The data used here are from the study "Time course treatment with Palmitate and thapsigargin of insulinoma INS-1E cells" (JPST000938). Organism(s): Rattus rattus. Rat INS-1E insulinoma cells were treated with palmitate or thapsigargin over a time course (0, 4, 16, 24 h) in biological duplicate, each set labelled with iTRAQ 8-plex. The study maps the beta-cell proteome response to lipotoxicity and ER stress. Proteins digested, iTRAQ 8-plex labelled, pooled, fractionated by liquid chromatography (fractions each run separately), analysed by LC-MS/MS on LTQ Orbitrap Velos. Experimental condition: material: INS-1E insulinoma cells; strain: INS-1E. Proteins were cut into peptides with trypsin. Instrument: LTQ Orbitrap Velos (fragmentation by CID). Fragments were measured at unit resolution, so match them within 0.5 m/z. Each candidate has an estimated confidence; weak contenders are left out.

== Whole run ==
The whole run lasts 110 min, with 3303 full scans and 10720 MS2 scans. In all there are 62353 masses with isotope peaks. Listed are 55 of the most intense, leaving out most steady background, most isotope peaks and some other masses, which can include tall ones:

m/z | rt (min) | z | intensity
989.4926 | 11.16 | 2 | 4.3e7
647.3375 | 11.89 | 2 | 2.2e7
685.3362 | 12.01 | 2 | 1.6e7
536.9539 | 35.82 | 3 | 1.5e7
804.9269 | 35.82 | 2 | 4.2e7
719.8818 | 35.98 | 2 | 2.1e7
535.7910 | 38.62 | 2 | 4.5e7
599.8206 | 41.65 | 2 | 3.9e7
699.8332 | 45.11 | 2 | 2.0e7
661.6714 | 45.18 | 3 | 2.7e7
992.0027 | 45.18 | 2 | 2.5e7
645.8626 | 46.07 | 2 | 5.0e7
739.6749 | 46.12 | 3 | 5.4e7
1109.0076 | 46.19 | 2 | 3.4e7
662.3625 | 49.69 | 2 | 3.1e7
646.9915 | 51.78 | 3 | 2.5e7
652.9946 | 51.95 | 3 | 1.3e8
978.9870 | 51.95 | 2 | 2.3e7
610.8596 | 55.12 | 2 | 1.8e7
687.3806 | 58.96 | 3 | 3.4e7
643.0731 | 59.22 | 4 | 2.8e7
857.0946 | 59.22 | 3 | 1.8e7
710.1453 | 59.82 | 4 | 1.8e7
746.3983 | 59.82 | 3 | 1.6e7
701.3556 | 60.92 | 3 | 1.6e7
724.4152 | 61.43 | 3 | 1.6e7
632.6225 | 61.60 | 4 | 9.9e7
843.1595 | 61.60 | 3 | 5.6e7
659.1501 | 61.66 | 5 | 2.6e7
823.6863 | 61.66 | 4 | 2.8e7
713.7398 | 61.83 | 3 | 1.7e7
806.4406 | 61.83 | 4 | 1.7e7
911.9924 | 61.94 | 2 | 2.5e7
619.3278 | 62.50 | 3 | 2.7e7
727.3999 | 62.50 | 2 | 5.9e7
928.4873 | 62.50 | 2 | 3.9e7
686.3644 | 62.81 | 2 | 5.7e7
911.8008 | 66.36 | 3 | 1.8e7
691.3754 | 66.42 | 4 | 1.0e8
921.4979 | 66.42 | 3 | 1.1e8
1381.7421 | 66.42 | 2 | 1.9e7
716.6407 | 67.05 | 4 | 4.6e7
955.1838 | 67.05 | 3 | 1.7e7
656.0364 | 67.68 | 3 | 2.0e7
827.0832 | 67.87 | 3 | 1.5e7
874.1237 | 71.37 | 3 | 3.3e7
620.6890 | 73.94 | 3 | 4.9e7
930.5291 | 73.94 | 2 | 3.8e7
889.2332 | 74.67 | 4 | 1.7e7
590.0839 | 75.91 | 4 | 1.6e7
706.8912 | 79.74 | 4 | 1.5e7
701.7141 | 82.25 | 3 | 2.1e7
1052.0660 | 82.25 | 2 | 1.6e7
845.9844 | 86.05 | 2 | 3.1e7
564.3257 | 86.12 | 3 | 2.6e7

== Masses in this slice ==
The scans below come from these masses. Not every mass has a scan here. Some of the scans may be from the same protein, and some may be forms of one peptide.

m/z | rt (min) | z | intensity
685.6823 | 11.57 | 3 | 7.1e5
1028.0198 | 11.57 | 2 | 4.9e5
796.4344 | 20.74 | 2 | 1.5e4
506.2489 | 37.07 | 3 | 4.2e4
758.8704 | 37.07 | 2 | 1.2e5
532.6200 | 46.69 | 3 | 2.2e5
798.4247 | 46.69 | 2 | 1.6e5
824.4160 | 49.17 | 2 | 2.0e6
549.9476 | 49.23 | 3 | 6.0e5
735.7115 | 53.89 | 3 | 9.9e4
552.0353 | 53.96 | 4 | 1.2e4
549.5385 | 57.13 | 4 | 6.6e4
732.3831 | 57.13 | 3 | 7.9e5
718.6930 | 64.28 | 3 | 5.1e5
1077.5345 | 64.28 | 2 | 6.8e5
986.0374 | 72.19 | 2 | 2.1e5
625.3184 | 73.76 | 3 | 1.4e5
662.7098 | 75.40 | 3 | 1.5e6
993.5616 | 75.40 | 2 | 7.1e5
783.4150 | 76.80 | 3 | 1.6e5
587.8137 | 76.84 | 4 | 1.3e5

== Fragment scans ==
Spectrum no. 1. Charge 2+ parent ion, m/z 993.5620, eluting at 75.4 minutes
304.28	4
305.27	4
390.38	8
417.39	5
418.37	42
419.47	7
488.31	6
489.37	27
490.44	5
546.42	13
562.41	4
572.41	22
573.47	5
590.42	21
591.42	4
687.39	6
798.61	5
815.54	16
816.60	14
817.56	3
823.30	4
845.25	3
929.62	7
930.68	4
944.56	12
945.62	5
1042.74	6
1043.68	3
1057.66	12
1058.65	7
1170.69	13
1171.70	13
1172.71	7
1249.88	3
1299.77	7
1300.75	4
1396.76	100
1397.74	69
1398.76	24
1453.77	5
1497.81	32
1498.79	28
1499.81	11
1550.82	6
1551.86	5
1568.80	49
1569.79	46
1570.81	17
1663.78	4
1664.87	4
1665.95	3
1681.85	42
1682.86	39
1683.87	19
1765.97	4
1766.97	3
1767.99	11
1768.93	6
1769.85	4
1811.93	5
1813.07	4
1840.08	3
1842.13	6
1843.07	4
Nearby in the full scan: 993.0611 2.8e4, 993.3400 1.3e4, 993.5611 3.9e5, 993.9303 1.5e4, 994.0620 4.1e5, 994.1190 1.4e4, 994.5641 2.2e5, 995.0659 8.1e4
Peptide candidates: {"[iTRAQ8plex]-LATPELLEQAQALER": "99%"}
From: eEF1A lysine and N-terminal methyltransferase (Mettl13, A0A8I5ZV13, Rattus norvegicus)
Identified fragments:
304.28	4	y2
305.27	4	none
390.38	8	a1
417.39	5	y3
418.37	42	b1
419.47	7	b1 M+1
488.31	6	y4
489.37	27	b2
490.44	5	b2 M+1
546.42	13	none
562.41	4	a3
572.41	22	b3-H2O
573.47	5	b3-H2O M+1
590.42	21	b3
591.42	4	b3 M+1
687.39	6	none
798.61	5	none
815.54	16	y7
816.60	14	none
817.56	3	none
823.30	4	none
845.25	3	none
929.62	7	b6
930.68	4	b6 M+1
944.56	12	y8
945.62	5	y8 M+1
1042.74	6	b7
1043.68	3	b7 M+1
1057.66	12	y9
1058.65	7	y9 M+1
1170.69	13	y10
1171.70	13	none
1172.71	7	none
1249.88	3	none
1299.77	7	none
1300.75	4	none
1396.76	100	y12
1397.74	69	y12 M+1
1398.76	24	none
1453.77	5	none
1497.81	32	y13
1498.79	28	none
1499.81	11	none
1550.82	6	y14-H2O
1551.86	5	none
1568.80	49	y14
1569.79	46	y14 M+1
1570.81	17	none
1663.78	4	none
1664.87	4	none
1665.95	3	none
1681.85	42	none
1682.86	39	none
1683.87	19	none
1765.97	4	none
1766.97	3	none
1767.99	11	none
1768.93	6	none
1769.85	4	none
1811.93	5	b14
1813.07	4	b14 M+1
1840.08	3	none
1842.13	6	none
1843.07	4	none

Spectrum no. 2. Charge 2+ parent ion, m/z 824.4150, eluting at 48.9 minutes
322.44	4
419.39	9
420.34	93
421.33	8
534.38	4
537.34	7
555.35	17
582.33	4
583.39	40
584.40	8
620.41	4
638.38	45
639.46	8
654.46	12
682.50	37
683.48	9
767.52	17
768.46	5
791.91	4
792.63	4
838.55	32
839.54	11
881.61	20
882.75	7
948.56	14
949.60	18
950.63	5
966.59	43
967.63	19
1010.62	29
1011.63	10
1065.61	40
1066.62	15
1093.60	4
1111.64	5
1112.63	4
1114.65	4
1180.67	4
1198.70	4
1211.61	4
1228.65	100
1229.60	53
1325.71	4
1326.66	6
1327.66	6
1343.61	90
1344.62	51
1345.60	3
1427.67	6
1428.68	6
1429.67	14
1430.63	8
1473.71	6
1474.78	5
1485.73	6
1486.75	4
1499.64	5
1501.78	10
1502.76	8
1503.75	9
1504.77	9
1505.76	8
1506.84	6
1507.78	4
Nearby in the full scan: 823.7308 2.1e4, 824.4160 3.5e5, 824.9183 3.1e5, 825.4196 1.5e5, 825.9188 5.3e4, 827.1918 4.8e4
Peptide candidates: {"[iTRAQ8plex]-DYVQAETSFQR": "99%"}
From: SKI3 subunit of superkiller complex (Skic3, D3ZL50, Rattus norvegicus)
Identified fragments:
322.44	4	none
419.39	9	none
420.34	93	b1
421.33	8	b1 M+1
534.38	4	none
537.34	7	y4
555.35	17	a2
582.33	4	none
583.39	40	b2
584.40	8	b2 M+1
620.41	4	y5-H2O
638.38	45	y5
639.46	8	y5 M+1
654.46	12	a3
682.50	37	b3
683.48	9	b3 M+1
767.52	17	y6
768.46	5	y6 M+1
791.91	4	none
792.63	4	b4-H2O
838.55	32	y7
839.54	11	y7 M+1
881.61	20	b5
882.75	7	b5 M+1
948.56	14	y8-H2O
949.60	18	y8-NH3
950.63	5	y8-NH3 M+1
966.59	43	y8
967.63	19	y8 M+1
1010.62	29	b6
1011.63	10	b6 M+1
1065.61	40	y9
1066.62	15	y9 M+1
1093.60	4	b7-H2O
1111.64	5	b7
1112.63	4	b7 M+1
1114.65	4	none
1180.67	4	b8-H2O
1198.70	4	b8
1211.61	4	y10-NH3
1228.65	100	y10
1229.60	53	y10 M+1
1325.71	4	none
1326.66	6	none
1327.66	6	b9-H2O
1343.61	90	none
1344.62	51	none
1345.60	3	none
1427.67	6	none
1428.68	6	none
1429.67	14	none
1430.63	8	none
1473.71	6	b10
1474.78	5	b10 M+1
1485.73	6	none
1486.75	4	none
1499.64	5	none
1501.78	10	none
1502.76	8	none
1503.75	9	none
1504.77	9	none
1505.76	8	none
1506.84	6	none
1507.78	4	none

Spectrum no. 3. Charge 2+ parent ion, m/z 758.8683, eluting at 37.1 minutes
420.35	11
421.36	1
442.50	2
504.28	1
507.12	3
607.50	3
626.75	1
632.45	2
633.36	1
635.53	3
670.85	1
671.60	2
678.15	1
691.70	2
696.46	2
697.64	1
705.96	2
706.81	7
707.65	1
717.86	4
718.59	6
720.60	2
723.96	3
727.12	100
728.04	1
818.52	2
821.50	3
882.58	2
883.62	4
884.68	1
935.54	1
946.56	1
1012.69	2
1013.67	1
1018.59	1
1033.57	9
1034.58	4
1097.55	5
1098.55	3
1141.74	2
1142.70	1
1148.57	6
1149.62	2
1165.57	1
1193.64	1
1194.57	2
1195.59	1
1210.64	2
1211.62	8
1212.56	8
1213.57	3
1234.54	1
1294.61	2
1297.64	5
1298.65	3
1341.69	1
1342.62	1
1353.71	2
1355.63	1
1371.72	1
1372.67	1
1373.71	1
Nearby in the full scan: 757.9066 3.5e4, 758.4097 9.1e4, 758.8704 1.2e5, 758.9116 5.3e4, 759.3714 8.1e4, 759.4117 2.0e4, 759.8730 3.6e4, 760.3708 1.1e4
Peptide candidates: {"[iTRAQ8plex]-DSQGENM[Oxidation]FLR": "90%"}
From: Nuclear pore complex protein Nup93 (Nup93, Q66HC5, Rattus norvegicus)
Identified fragments:
420.35	11	b1
421.36	1	b1 M+1
442.50	2	none
504.28	1	none
507.12	3	none
607.50	3	a3
626.75	1	none
632.45	2	none
633.36	1	none
635.53	3	b3
670.85	1	none
671.60	2	none
678.15	1	none
691.70	2	none
696.46	2	none
697.64	1	none
705.96	2	none
706.81	7	none
707.65	1	none
717.86	4	none
718.59	6	none
720.60	2	none
723.96	3	none
727.12	100	none
728.04	1	none
818.52	2	none
821.50	3	b5
882.58	2	none
883.62	4	none
884.68	1	none
935.54	1	none
946.56	1	none
1012.69	2	none
1013.67	1	none
1018.59	1	none
1033.57	9	none
1034.58	4	none
1097.55	5	y9
1098.55	3	y9 M+1
1141.74	2	none
1142.70	1	none
1148.57	6	none
1149.62	2	none
1165.57	1	none
1193.64	1	none
1194.57	2	none
1195.59	1	none
1210.64	2	none
1211.62	8	b8-H2O
1212.56	8	none
1213.57	3	none
1234.54	1	none
1294.61	2	none
1297.64	5	none
1298.65	3	none
1341.69	1	none
1342.62	1	none
1353.71	2	none
1355.63	1	none
1371.72	1	none
1372.67	1	none
1373.71	1	none

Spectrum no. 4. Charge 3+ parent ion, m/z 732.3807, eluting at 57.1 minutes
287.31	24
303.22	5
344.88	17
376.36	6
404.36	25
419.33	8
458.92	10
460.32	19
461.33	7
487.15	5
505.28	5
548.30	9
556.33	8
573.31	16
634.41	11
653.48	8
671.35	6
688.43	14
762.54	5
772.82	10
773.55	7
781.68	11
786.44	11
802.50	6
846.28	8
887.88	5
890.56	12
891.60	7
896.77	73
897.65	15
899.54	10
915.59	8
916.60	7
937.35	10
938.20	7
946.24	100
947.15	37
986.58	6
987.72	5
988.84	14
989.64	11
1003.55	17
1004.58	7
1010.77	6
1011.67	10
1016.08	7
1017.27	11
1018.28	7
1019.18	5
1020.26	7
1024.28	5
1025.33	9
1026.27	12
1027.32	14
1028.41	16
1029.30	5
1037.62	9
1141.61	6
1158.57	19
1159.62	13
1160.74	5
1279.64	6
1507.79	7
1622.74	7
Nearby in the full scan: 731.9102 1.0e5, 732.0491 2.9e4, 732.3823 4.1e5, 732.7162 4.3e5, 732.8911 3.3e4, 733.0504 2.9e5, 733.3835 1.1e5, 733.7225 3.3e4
Peptide candidates: {"[iTRAQ8plex]-VTEQQFIELDDNRQR": "99%"}
From: Structural maintenance of chromosomes protein 5 (Smc5, A0ABK0LTW9, Rattus norvegicus)
Identified fragments:
287.31	24	y4 2+
303.22	5	y2
344.88	17	y5 2+
376.36	6	a1
404.36	25	b1
419.33	8	none
458.92	10	y7 2+
460.32	19	none
461.33	7	none
487.15	5	none
505.28	5	b2
548.30	9	none
556.33	8	y4-NH3
573.31	16	y4
634.41	11	b3
653.48	8	y10 2+
671.35	6	y5-NH3
688.43	14	y5
762.54	5	b4
772.82	10	none
773.55	7	none
781.68	11	y12 2+
786.44	11	y6-NH3
802.50	6	none
846.28	8	y13 2+
887.88	5	none
890.56	12	b5
891.60	7	b5 M+1
896.77	73	y14 2+
897.65	15	none
899.54	10	none
915.59	8	none
916.60	7	none
937.35	10	none
938.20	7	none
946.24	100	none
947.15	37	none
986.58	6	none
987.72	5	none
988.84	14	none
989.64	11	none
1003.55	17	none
1004.58	7	none
1010.77	6	none
1011.67	10	none
1016.08	7	none
1017.27	11	none
1018.28	7	none
1019.18	5	none
1020.26	7	none
1024.28	5	none
1025.33	9	none
1026.27	12	none
1027.32	14	none
1028.41	16	none
1029.30	5	none
1037.62	9	b6
1141.61	6	y9-NH3
1158.57	19	y9
1159.62	13	y9 M+1
1160.74	5	none
1279.64	6	b8
1507.79	7	b10
1622.74	7	b11

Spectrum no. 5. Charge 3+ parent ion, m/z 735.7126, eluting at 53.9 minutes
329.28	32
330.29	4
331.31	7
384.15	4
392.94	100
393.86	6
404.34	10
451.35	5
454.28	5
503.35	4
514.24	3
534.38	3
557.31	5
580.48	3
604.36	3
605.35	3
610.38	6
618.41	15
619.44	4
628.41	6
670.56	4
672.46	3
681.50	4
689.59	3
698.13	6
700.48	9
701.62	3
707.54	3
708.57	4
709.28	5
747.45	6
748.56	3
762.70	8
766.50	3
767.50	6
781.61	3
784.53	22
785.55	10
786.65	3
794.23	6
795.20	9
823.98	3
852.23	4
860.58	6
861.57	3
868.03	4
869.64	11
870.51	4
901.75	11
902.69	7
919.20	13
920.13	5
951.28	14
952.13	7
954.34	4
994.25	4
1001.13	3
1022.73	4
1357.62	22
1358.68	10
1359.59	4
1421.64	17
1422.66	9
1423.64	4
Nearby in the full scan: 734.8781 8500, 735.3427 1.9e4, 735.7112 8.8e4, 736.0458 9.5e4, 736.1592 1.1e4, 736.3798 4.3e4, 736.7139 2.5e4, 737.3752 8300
Peptide candidates: {"[iTRAQ8plex]-VVDEINQGM[Oxidation]DPINERR": "90%"}
From: Structural maintenance of chromosomes protein 5 (Smc5, A0ABK0LTW9, Rattus norvegicus)
Identified fragments:
329.28	32	none
330.29	4	none
331.31	7	y2
384.15	4	none
392.94	100	y6 2+
393.86	6	none
404.34	10	b1
451.35	5	none
454.28	5	none
503.35	4	b2
514.24	3	none
534.38	3	none
557.31	5	y4-NH3
580.48	3	b8 2+
604.36	3	none
605.35	3	none
610.38	6	none
618.41	15	b3
619.44	4	b3 M+1
628.41	6	none
670.56	4	none
672.46	3	none
681.50	4	none
689.59	3	none
698.13	6	none
700.48	9	none
701.62	3	none
707.54	3	none
708.57	4	none
709.28	5	none
747.45	6	b4
748.56	3	b4 M+1
762.70	8	none
766.50	3	y6-H2O
767.50	6	y6-NH3
781.61	3	none
784.53	22	y6
785.55	10	y6 M+1
786.65	3	none
794.23	6	none
795.20	9	none
823.98	3	none
852.23	4	none
860.58	6	b5
861.57	3	b5 M+1
868.03	4	none
869.64	11	none
870.51	4	none
901.75	11	y15 2+
902.69	7	none
919.20	13	none
920.13	5	none
951.28	14	none
952.13	7	none
954.34	4	none
994.25	4	none
1001.13	3	none
1022.73	4	none
1357.62	22	none
1358.68	10	none
1359.59	4	none
1421.64	17	b10
1422.66	9	b10 M+1
1423.64	4	none

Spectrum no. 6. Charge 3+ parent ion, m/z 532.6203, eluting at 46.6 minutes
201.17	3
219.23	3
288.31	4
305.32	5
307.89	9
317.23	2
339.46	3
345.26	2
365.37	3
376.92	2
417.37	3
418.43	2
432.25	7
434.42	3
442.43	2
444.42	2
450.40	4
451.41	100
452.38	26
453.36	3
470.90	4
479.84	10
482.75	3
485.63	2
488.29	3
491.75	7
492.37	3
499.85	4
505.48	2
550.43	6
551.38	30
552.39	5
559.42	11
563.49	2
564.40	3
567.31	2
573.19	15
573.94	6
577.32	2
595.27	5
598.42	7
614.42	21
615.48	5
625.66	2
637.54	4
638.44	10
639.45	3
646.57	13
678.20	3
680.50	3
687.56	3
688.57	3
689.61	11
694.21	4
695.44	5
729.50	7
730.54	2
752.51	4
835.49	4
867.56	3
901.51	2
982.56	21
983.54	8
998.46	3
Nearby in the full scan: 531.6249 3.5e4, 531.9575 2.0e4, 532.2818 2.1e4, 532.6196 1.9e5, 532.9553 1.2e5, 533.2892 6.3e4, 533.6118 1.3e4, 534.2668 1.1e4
Peptide candidates: {"[iTRAQ8plex]-FVSGGDDYK[iTRAQ8plex]": "99%"}
From: Coatomer subunit alpha (Copa, G3V6T1, Rattus norvegicus)
Identified fragments:
201.17	3	none
219.23	3	none
288.31	4	none
305.32	5	none
307.89	9	y2 2+
317.23	2	none
339.46	3	none
345.26	2	none
365.37	3	none
376.92	2	none
417.37	3	none
418.43	2	none
432.25	7	none
434.42	3	none
442.43	2	none
444.42	2	none
450.40	4	none
451.41	100	y1
452.38	26	none
453.36	3	none
470.90	4	none
479.84	10	y6 2+
482.75	3	none
485.63	2	none
488.29	3	none
491.75	7	none
492.37	3	none
499.85	4	none
505.48	2	none
550.43	6	none
551.38	30	b2
552.39	5	b2 M+1
559.42	11	none
563.49	2	none
564.40	3	none
567.31	2	none
573.19	15	y8 2+ or b8 2+
573.94	6	none
577.32	2	none
595.27	5	none
598.42	7	none
614.42	21	y2
615.48	5	y2 M+1
625.66	2	none
637.54	4	none
638.44	10	b3
639.45	3	b3 M+1
646.57	13	none
678.20	3	none
680.50	3	none
687.56	3	none
688.57	3	none
689.61	11	none
694.21	4	none
695.44	5	b4
729.50	7	y3
730.54	2	y3 M+1
752.51	4	b5
835.49	4	none
867.56	3	b6
901.51	2	y5
982.56	21	b7
983.54	8	b7 M+1
998.46	3	none

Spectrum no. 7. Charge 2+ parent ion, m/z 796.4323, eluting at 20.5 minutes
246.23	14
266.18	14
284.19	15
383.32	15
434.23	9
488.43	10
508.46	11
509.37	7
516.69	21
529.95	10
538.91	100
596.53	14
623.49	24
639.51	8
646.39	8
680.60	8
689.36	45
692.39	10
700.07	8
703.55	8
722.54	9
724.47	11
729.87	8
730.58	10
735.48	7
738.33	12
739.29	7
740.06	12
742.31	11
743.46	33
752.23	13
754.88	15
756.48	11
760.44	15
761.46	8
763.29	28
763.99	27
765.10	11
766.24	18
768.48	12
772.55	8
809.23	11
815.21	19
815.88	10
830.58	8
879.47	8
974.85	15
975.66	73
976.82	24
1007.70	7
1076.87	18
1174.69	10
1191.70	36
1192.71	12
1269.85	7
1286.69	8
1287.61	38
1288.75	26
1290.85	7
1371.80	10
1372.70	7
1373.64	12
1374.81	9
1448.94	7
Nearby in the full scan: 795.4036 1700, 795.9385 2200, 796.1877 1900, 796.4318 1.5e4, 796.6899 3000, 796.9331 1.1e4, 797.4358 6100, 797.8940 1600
Peptide candidates: {"[Acetyl]-ATSVDTPAK[iTRAQ8plex]EAR": "99%"}
From: KRR1 small subunit processome component (Krr1, A6IGI0, Rattus norvegicus)
Identified fragments:
246.23	14	y2
266.18	14	none
284.19	15	b3-H2O
383.32	15	b4-H2O
434.23	9	none
488.43	10	y6 2+ or a5
508.46	11	none
509.37	7	none
516.69	21	none
529.95	10	none
538.91	100	y7 2+
596.53	14	y8 2+
623.49	24	none
639.51	8	none
646.39	8	none
680.60	8	y10-H2O 2+
689.36	45	y10 2+
692.39	10	none
700.07	8	none
703.55	8	none
722.54	9	none
724.47	11	none
729.87	8	none
730.58	10	none
735.48	7	none
738.33	12	none
739.29	7	none
740.06	12	y11 2+
742.31	11	none
743.46	33	none
752.23	13	none
754.88	15	none
756.48	11	none
760.44	15	none
761.46	8	none
763.29	28	none
763.99	27	none
765.10	11	none
766.24	18	none
768.48	12	none
772.55	8	none
809.23	11	none
815.21	19	none
815.88	10	none
830.58	8	none
879.47	8	none
974.85	15	none
975.66	73	y6
976.82	24	y6 M+1
1007.70	7	none
1076.87	18	none
1174.69	10	y8-NH3
1191.70	36	y8
1192.71	12	y8 M+1
1269.85	7	none
1286.69	8	none
1287.61	38	none
1288.75	26	none
1290.85	7	y9
1371.80	10	none
1372.70	7	none
1373.64	12	none
1374.81	9	none
1448.94	7	none

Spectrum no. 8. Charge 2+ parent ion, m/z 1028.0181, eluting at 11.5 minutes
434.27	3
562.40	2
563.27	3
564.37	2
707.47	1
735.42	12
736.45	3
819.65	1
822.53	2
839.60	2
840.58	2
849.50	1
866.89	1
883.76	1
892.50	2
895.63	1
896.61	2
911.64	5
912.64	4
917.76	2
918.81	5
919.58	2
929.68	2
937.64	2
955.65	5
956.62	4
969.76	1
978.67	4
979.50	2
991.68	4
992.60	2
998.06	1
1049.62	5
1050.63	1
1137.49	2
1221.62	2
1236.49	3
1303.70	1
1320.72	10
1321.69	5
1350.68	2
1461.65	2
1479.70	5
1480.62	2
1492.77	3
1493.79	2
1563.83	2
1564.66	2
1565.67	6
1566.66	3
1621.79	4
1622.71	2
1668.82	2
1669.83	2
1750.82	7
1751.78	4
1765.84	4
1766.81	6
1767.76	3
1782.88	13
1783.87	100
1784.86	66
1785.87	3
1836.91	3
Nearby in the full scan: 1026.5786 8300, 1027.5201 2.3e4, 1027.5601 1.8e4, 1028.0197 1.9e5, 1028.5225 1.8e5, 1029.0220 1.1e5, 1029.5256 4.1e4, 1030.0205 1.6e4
Peptide candidates: {"[iTRAQ8plex]-EEGDNC[Carbamidomethyl]QVK[iTRAQ8plex]DPR": "99%"}
From: Cation-independent mannose-6-phosphate receptor (Igf2r, G3V824, Rattus norvegicus)
Identified fragments:
434.27	3	b1
562.40	2	none
563.27	3	b2
564.37	2	none
707.47	1	none
735.42	12	b4
736.45	3	b4 M+1
819.65	1	none
822.53	2	none
839.60	2	none
840.58	2	none
849.50	1	none
866.89	1	none
883.76	1	none
892.50	2	b10 2+
895.63	1	none
896.61	2	none
911.64	5	none
912.64	4	none
917.76	2	none
918.81	5	none
919.58	2	none
929.68	2	none
937.64	2	none
955.65	5	none
956.62	4	none
969.76	1	none
978.67	4	none
979.50	2	none
991.68	4	none
992.60	2	none
998.06	1	none
1049.62	5	none
1050.63	1	none
1137.49	2	b7
1221.62	2	none
1236.49	3	b8
1303.70	1	none
1320.72	10	y8
1321.69	5	y8 M+1
1350.68	2	none
1461.65	2	none
1479.70	5	none
1480.62	2	none
1492.77	3	y10
1493.79	2	y10 M+1
1563.83	2	none
1564.66	2	none
1565.67	6	none
1566.66	3	none
1621.79	4	y11
1622.71	2	y11 M+1
1668.82	2	b9
1669.83	2	b9 M+1
1750.82	7	none
1751.78	4	none
1765.84	4	b10-H2O
1766.81	6	b10-NH3
1767.76	3	b10-NH3 M+1
1782.88	13	none
1783.87	100	b10
1784.86	66	b10 M+1
1785.87	3	none
1836.91	3	none

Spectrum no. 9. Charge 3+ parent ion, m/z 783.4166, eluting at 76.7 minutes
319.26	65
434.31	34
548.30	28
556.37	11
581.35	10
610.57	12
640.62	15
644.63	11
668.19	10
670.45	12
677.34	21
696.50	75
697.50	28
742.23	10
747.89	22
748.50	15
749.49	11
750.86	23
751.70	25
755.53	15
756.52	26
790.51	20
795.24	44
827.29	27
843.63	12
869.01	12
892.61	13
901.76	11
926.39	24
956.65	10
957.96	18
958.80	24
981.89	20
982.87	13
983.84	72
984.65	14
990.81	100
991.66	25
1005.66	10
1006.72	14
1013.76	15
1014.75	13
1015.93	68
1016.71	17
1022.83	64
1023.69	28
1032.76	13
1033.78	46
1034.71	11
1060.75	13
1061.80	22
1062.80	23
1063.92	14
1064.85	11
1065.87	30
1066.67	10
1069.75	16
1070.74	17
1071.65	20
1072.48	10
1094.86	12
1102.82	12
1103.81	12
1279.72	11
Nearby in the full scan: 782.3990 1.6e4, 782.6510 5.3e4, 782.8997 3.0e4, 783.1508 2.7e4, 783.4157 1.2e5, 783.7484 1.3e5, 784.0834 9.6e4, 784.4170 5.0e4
Peptide candidates: {"[iTRAQ8plex]-EFDM[Oxidation]ILGK[iTRAQ8plex]LENDGSR": "99%"}
From: Nuclear pore complex protein Nup93 (Nup93, Q66HC5, Rattus norvegicus)
Identified fragments:
319.26	65	y3
434.31	34	y4 or b1
548.30	28	y5
556.37	11	none
581.35	10	b2
610.57	12	none
640.62	15	y9 2+
644.63	11	none
668.19	10	none
670.45	12	none
677.34	21	y6
696.50	75	b3
697.50	28	b3 M+1
742.23	10	none
747.89	22	none
748.50	15	none
749.49	11	none
750.86	23	none
751.70	25	none
755.53	15	none
756.52	26	none
790.51	20	y7
795.24	44	none
827.29	27	y12 2+
843.63	12	none
869.01	12	none
892.61	13	none
901.76	11	none
926.39	24	none
956.65	10	b5
957.96	18	y14 2+ or b11 2+
958.80	24	none
981.89	20	none
982.87	13	none
983.84	72	none
984.65	14	none
990.81	100	none
991.66	25	none
1005.66	10	none
1006.72	14	b12-H2O 2+
1013.76	15	none
1014.75	13	none
1015.93	68	b12 2+
1016.71	17	none
1022.83	64	none
1023.69	28	none
1032.76	13	none
1033.78	46	none
1034.71	11	none
1060.75	13	none
1061.80	22	none
1062.80	23	none
1063.92	14	none
1064.85	11	none
1065.87	30	none
1066.67	10	none
1069.75	16	b6
1070.74	17	none
1071.65	20	none
1072.48	10	none
1094.86	12	none
1102.82	12	none
1103.81	12	none
1279.72	11	y9

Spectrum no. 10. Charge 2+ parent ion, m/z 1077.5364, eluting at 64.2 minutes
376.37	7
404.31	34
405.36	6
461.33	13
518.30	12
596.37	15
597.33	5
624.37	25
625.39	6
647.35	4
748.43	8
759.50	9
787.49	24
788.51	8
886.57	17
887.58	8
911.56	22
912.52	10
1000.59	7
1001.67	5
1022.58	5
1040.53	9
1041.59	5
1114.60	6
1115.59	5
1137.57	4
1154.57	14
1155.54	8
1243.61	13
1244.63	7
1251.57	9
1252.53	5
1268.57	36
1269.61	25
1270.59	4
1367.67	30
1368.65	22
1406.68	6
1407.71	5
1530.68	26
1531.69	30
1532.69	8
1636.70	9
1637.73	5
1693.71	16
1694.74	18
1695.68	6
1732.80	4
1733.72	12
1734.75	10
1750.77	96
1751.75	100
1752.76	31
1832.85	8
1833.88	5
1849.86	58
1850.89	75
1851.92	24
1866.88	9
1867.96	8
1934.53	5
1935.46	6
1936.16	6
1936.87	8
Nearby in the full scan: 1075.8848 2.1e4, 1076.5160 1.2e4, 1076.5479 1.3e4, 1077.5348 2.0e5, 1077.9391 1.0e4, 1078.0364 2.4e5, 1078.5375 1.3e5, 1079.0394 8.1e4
Peptide candidates: {"[iTRAQ8plex]-VGYYVNNEYTETELR": "99%"}
From: Anti-silencing function 1A histone chaperone (Asf1a, D3ZFM1, Rattus norvegicus)
Identified fragments:
376.37	7	a1
404.31	34	b1
405.36	6	b1 M+1
461.33	13	b2
518.30	12	y4
596.37	15	a3
597.33	5	none
624.37	25	b3
625.39	6	b3 M+1
647.35	4	y5
748.43	8	y6
759.50	9	a4
787.49	24	b4
788.51	8	b4 M+1
886.57	17	b5
887.58	8	b5 M+1
911.56	22	y7
912.52	10	y7 M+1
1000.59	7	b6
1001.67	5	b6 M+1
1022.58	5	y8-H2O
1040.53	9	y8
1041.59	5	y8 M+1
1114.60	6	b7
1115.59	5	b7 M+1
1137.57	4	y9-NH3
1154.57	14	y9
1155.54	8	y9 M+1
1243.61	13	b8
1244.63	7	b8 M+1
1251.57	9	y10-NH3
1252.53	5	y10-NH3 M+1
1268.57	36	y10
1269.61	25	y10 M+1
1270.59	4	none
1367.67	30	y11
1368.65	22	y11 M+1
1406.68	6	b9
1407.71	5	b9 M+1
1530.68	26	y12
1531.69	30	y12 M+1
1532.69	8	none
1636.70	9	b11
1637.73	5	b11 M+1
1693.71	16	y13
1694.74	18	y13 M+1
1695.68	6	none
1732.80	4	y14-H2O
1733.72	12	y14-NH3
1734.75	10	y14-NH3 M+1
1750.77	96	y14
1751.75	100	y14 M+1
1752.76	31	none
1832.85	8	none
1833.88	5	none
1849.86	58	b13-NH3
1850.89	75	b13-NH3 M+1
1851.92	24	none
1866.88	9	b13
1867.96	8	b13 M+1
1934.53	5	none
1935.46	6	none
1936.16	6	none
1936.87	8	none

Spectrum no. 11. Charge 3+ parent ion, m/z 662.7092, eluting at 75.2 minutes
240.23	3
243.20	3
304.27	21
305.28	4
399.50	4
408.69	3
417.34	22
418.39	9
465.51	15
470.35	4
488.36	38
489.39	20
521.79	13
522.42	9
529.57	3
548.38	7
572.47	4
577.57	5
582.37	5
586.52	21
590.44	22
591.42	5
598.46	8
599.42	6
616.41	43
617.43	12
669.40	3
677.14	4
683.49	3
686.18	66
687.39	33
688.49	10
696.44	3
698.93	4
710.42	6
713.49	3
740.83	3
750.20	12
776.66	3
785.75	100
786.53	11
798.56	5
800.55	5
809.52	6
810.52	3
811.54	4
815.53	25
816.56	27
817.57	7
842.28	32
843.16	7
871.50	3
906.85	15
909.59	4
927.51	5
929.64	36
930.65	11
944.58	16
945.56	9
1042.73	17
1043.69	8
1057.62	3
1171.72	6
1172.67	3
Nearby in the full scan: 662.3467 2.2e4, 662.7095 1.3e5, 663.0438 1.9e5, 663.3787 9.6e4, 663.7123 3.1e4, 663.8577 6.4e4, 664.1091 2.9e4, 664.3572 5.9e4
Same neutral mass as scan 1, in a different charge state and at about the same time. The peaks in common include scan 1's b6, b7, y2, y3, y4, y7, y8 and y9.
Peptide candidates: {"[iTRAQ8plex]-LATPELLEQAQALER": "99%"}
From: eEF1A lysine and N-terminal methyltransferase (Mettl13, A0A8I5ZV13, Rattus norvegicus)
Identified fragments:
240.23	3	none
243.20	3	none
304.27	21	y2
305.28	4	none
399.50	4	none
408.69	3	none
417.34	22	y3
418.39	9	none
465.51	15	b6 2+
470.35	4	y4-H2O
488.36	38	y4
489.39	20	none
521.79	13	b7 2+
522.42	9	none
529.57	3	y9 2+
548.38	7	none
572.47	4	b3-H2O
577.57	5	none
582.37	5	none
586.52	21	none
590.44	22	b3
591.42	5	b3 M+1
598.46	8	y5-H2O
599.42	6	none
616.41	43	y5
617.43	12	y5 M+1
669.40	3	none
677.14	4	none
683.49	3	none
686.18	66	b10 2+
687.39	33	none
688.49	10	none
696.44	3	none
698.93	4	y12 2+
710.42	6	none
713.49	3	none
740.83	3	none
750.20	12	b11 2+
776.66	3	none
785.75	100	b12 2+
786.53	11	none
798.56	5	none
800.55	5	none
809.52	6	none
810.52	3	none
811.54	4	none
815.53	25	y7
816.56	27	b5
817.57	7	b5 M+1
842.28	32	b13 2+
843.16	7	none
871.50	3	none
906.85	15	b14 2+
909.59	4	none
927.51	5	y8-NH3
929.64	36	b6
930.65	11	b6 M+1
944.58	16	y8
945.56	9	y8 M+1
1042.73	17	b7
1043.69	8	b7 M+1
1057.62	3	y9
1171.72	6	b8
1172.67	3	b8 M+1

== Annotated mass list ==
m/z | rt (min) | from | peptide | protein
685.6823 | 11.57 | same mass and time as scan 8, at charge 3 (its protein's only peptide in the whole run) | [iTRAQ8plex]-EEGDNC[Carbamidomethyl]QVK[iTRAQ8plex]DPR | Igf2r (rests on one peptide)
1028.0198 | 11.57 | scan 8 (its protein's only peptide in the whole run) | [iTRAQ8plex]-EEGDNC[Carbamidomethyl]QVK[iTRAQ8plex]DPR | Igf2r (rests on one peptide)
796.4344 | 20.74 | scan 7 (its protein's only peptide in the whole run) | [Acetyl]-ATSVDTPAK[iTRAQ8plex]EAR | Krr1 (rests on one peptide)
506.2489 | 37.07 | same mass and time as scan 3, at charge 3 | [iTRAQ8plex]-DSQGENM[Oxidation]FLR | Nup93
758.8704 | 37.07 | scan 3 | [iTRAQ8plex]-DSQGENM[Oxidation]FLR | Nup93
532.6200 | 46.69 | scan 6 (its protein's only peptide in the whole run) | [iTRAQ8plex]-FVSGGDDYK[iTRAQ8plex] | Copa (rests on one peptide)
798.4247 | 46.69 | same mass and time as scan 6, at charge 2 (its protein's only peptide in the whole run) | [iTRAQ8plex]-FVSGGDDYK[iTRAQ8plex] | Copa (rests on one peptide)
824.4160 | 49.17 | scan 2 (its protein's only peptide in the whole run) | [iTRAQ8plex]-DYVQAETSFQR | Skic3 (rests on one peptide)
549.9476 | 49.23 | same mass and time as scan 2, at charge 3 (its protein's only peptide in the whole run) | [iTRAQ8plex]-DYVQAETSFQR | Skic3 (rests on one peptide)
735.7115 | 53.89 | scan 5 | [iTRAQ8plex]-VVDEINQGM[Oxidation]DPINERR | Smc5
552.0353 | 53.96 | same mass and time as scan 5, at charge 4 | [iTRAQ8plex]-VVDEINQGM[Oxidation]DPINERR | Smc5
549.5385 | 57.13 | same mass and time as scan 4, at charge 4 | [iTRAQ8plex]-VTEQQFIELDDNRQR | Smc5
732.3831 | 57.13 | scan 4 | [iTRAQ8plex]-VTEQQFIELDDNRQR | Smc5
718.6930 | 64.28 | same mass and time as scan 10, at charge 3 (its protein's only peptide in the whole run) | [iTRAQ8plex]-VGYYVNNEYTETELR | Asf1a (rests on one peptide)
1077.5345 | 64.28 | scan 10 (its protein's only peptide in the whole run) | [iTRAQ8plex]-VGYYVNNEYTETELR | Asf1a (rests on one peptide)
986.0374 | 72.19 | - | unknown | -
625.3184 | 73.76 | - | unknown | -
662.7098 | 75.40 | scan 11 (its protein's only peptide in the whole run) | [iTRAQ8plex]-LATPELLEQAQALER | Mettl13 (rests on one peptide)
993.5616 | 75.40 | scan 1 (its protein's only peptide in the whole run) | [iTRAQ8plex]-LATPELLEQAQALER | Mettl13 (rests on one peptide)
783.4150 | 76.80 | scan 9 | [iTRAQ8plex]-EFDM[Oxidation]ILGK[iTRAQ8plex]LENDGSR | Nup93
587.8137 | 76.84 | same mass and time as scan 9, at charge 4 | [iTRAQ8plex]-EFDM[Oxidation]ILGK[iTRAQ8plex]LENDGSR | Nup93

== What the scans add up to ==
- Scans 3 and 9: 2 peptides of Nuclear pore complex protein Nup93 (Nup93, Q66HC5, Rattus norvegicus). These scans cover residues 559-568 and 579-593 of its 819 residues.
- Scans 4 and 5: 2 peptides of Structural maintenance of chromosomes protein 5 (Smc5, A0ABK0LTW9, Rattus norvegicus). These scans cover residues 797-811 and 1017-1032 of its 1102 residues.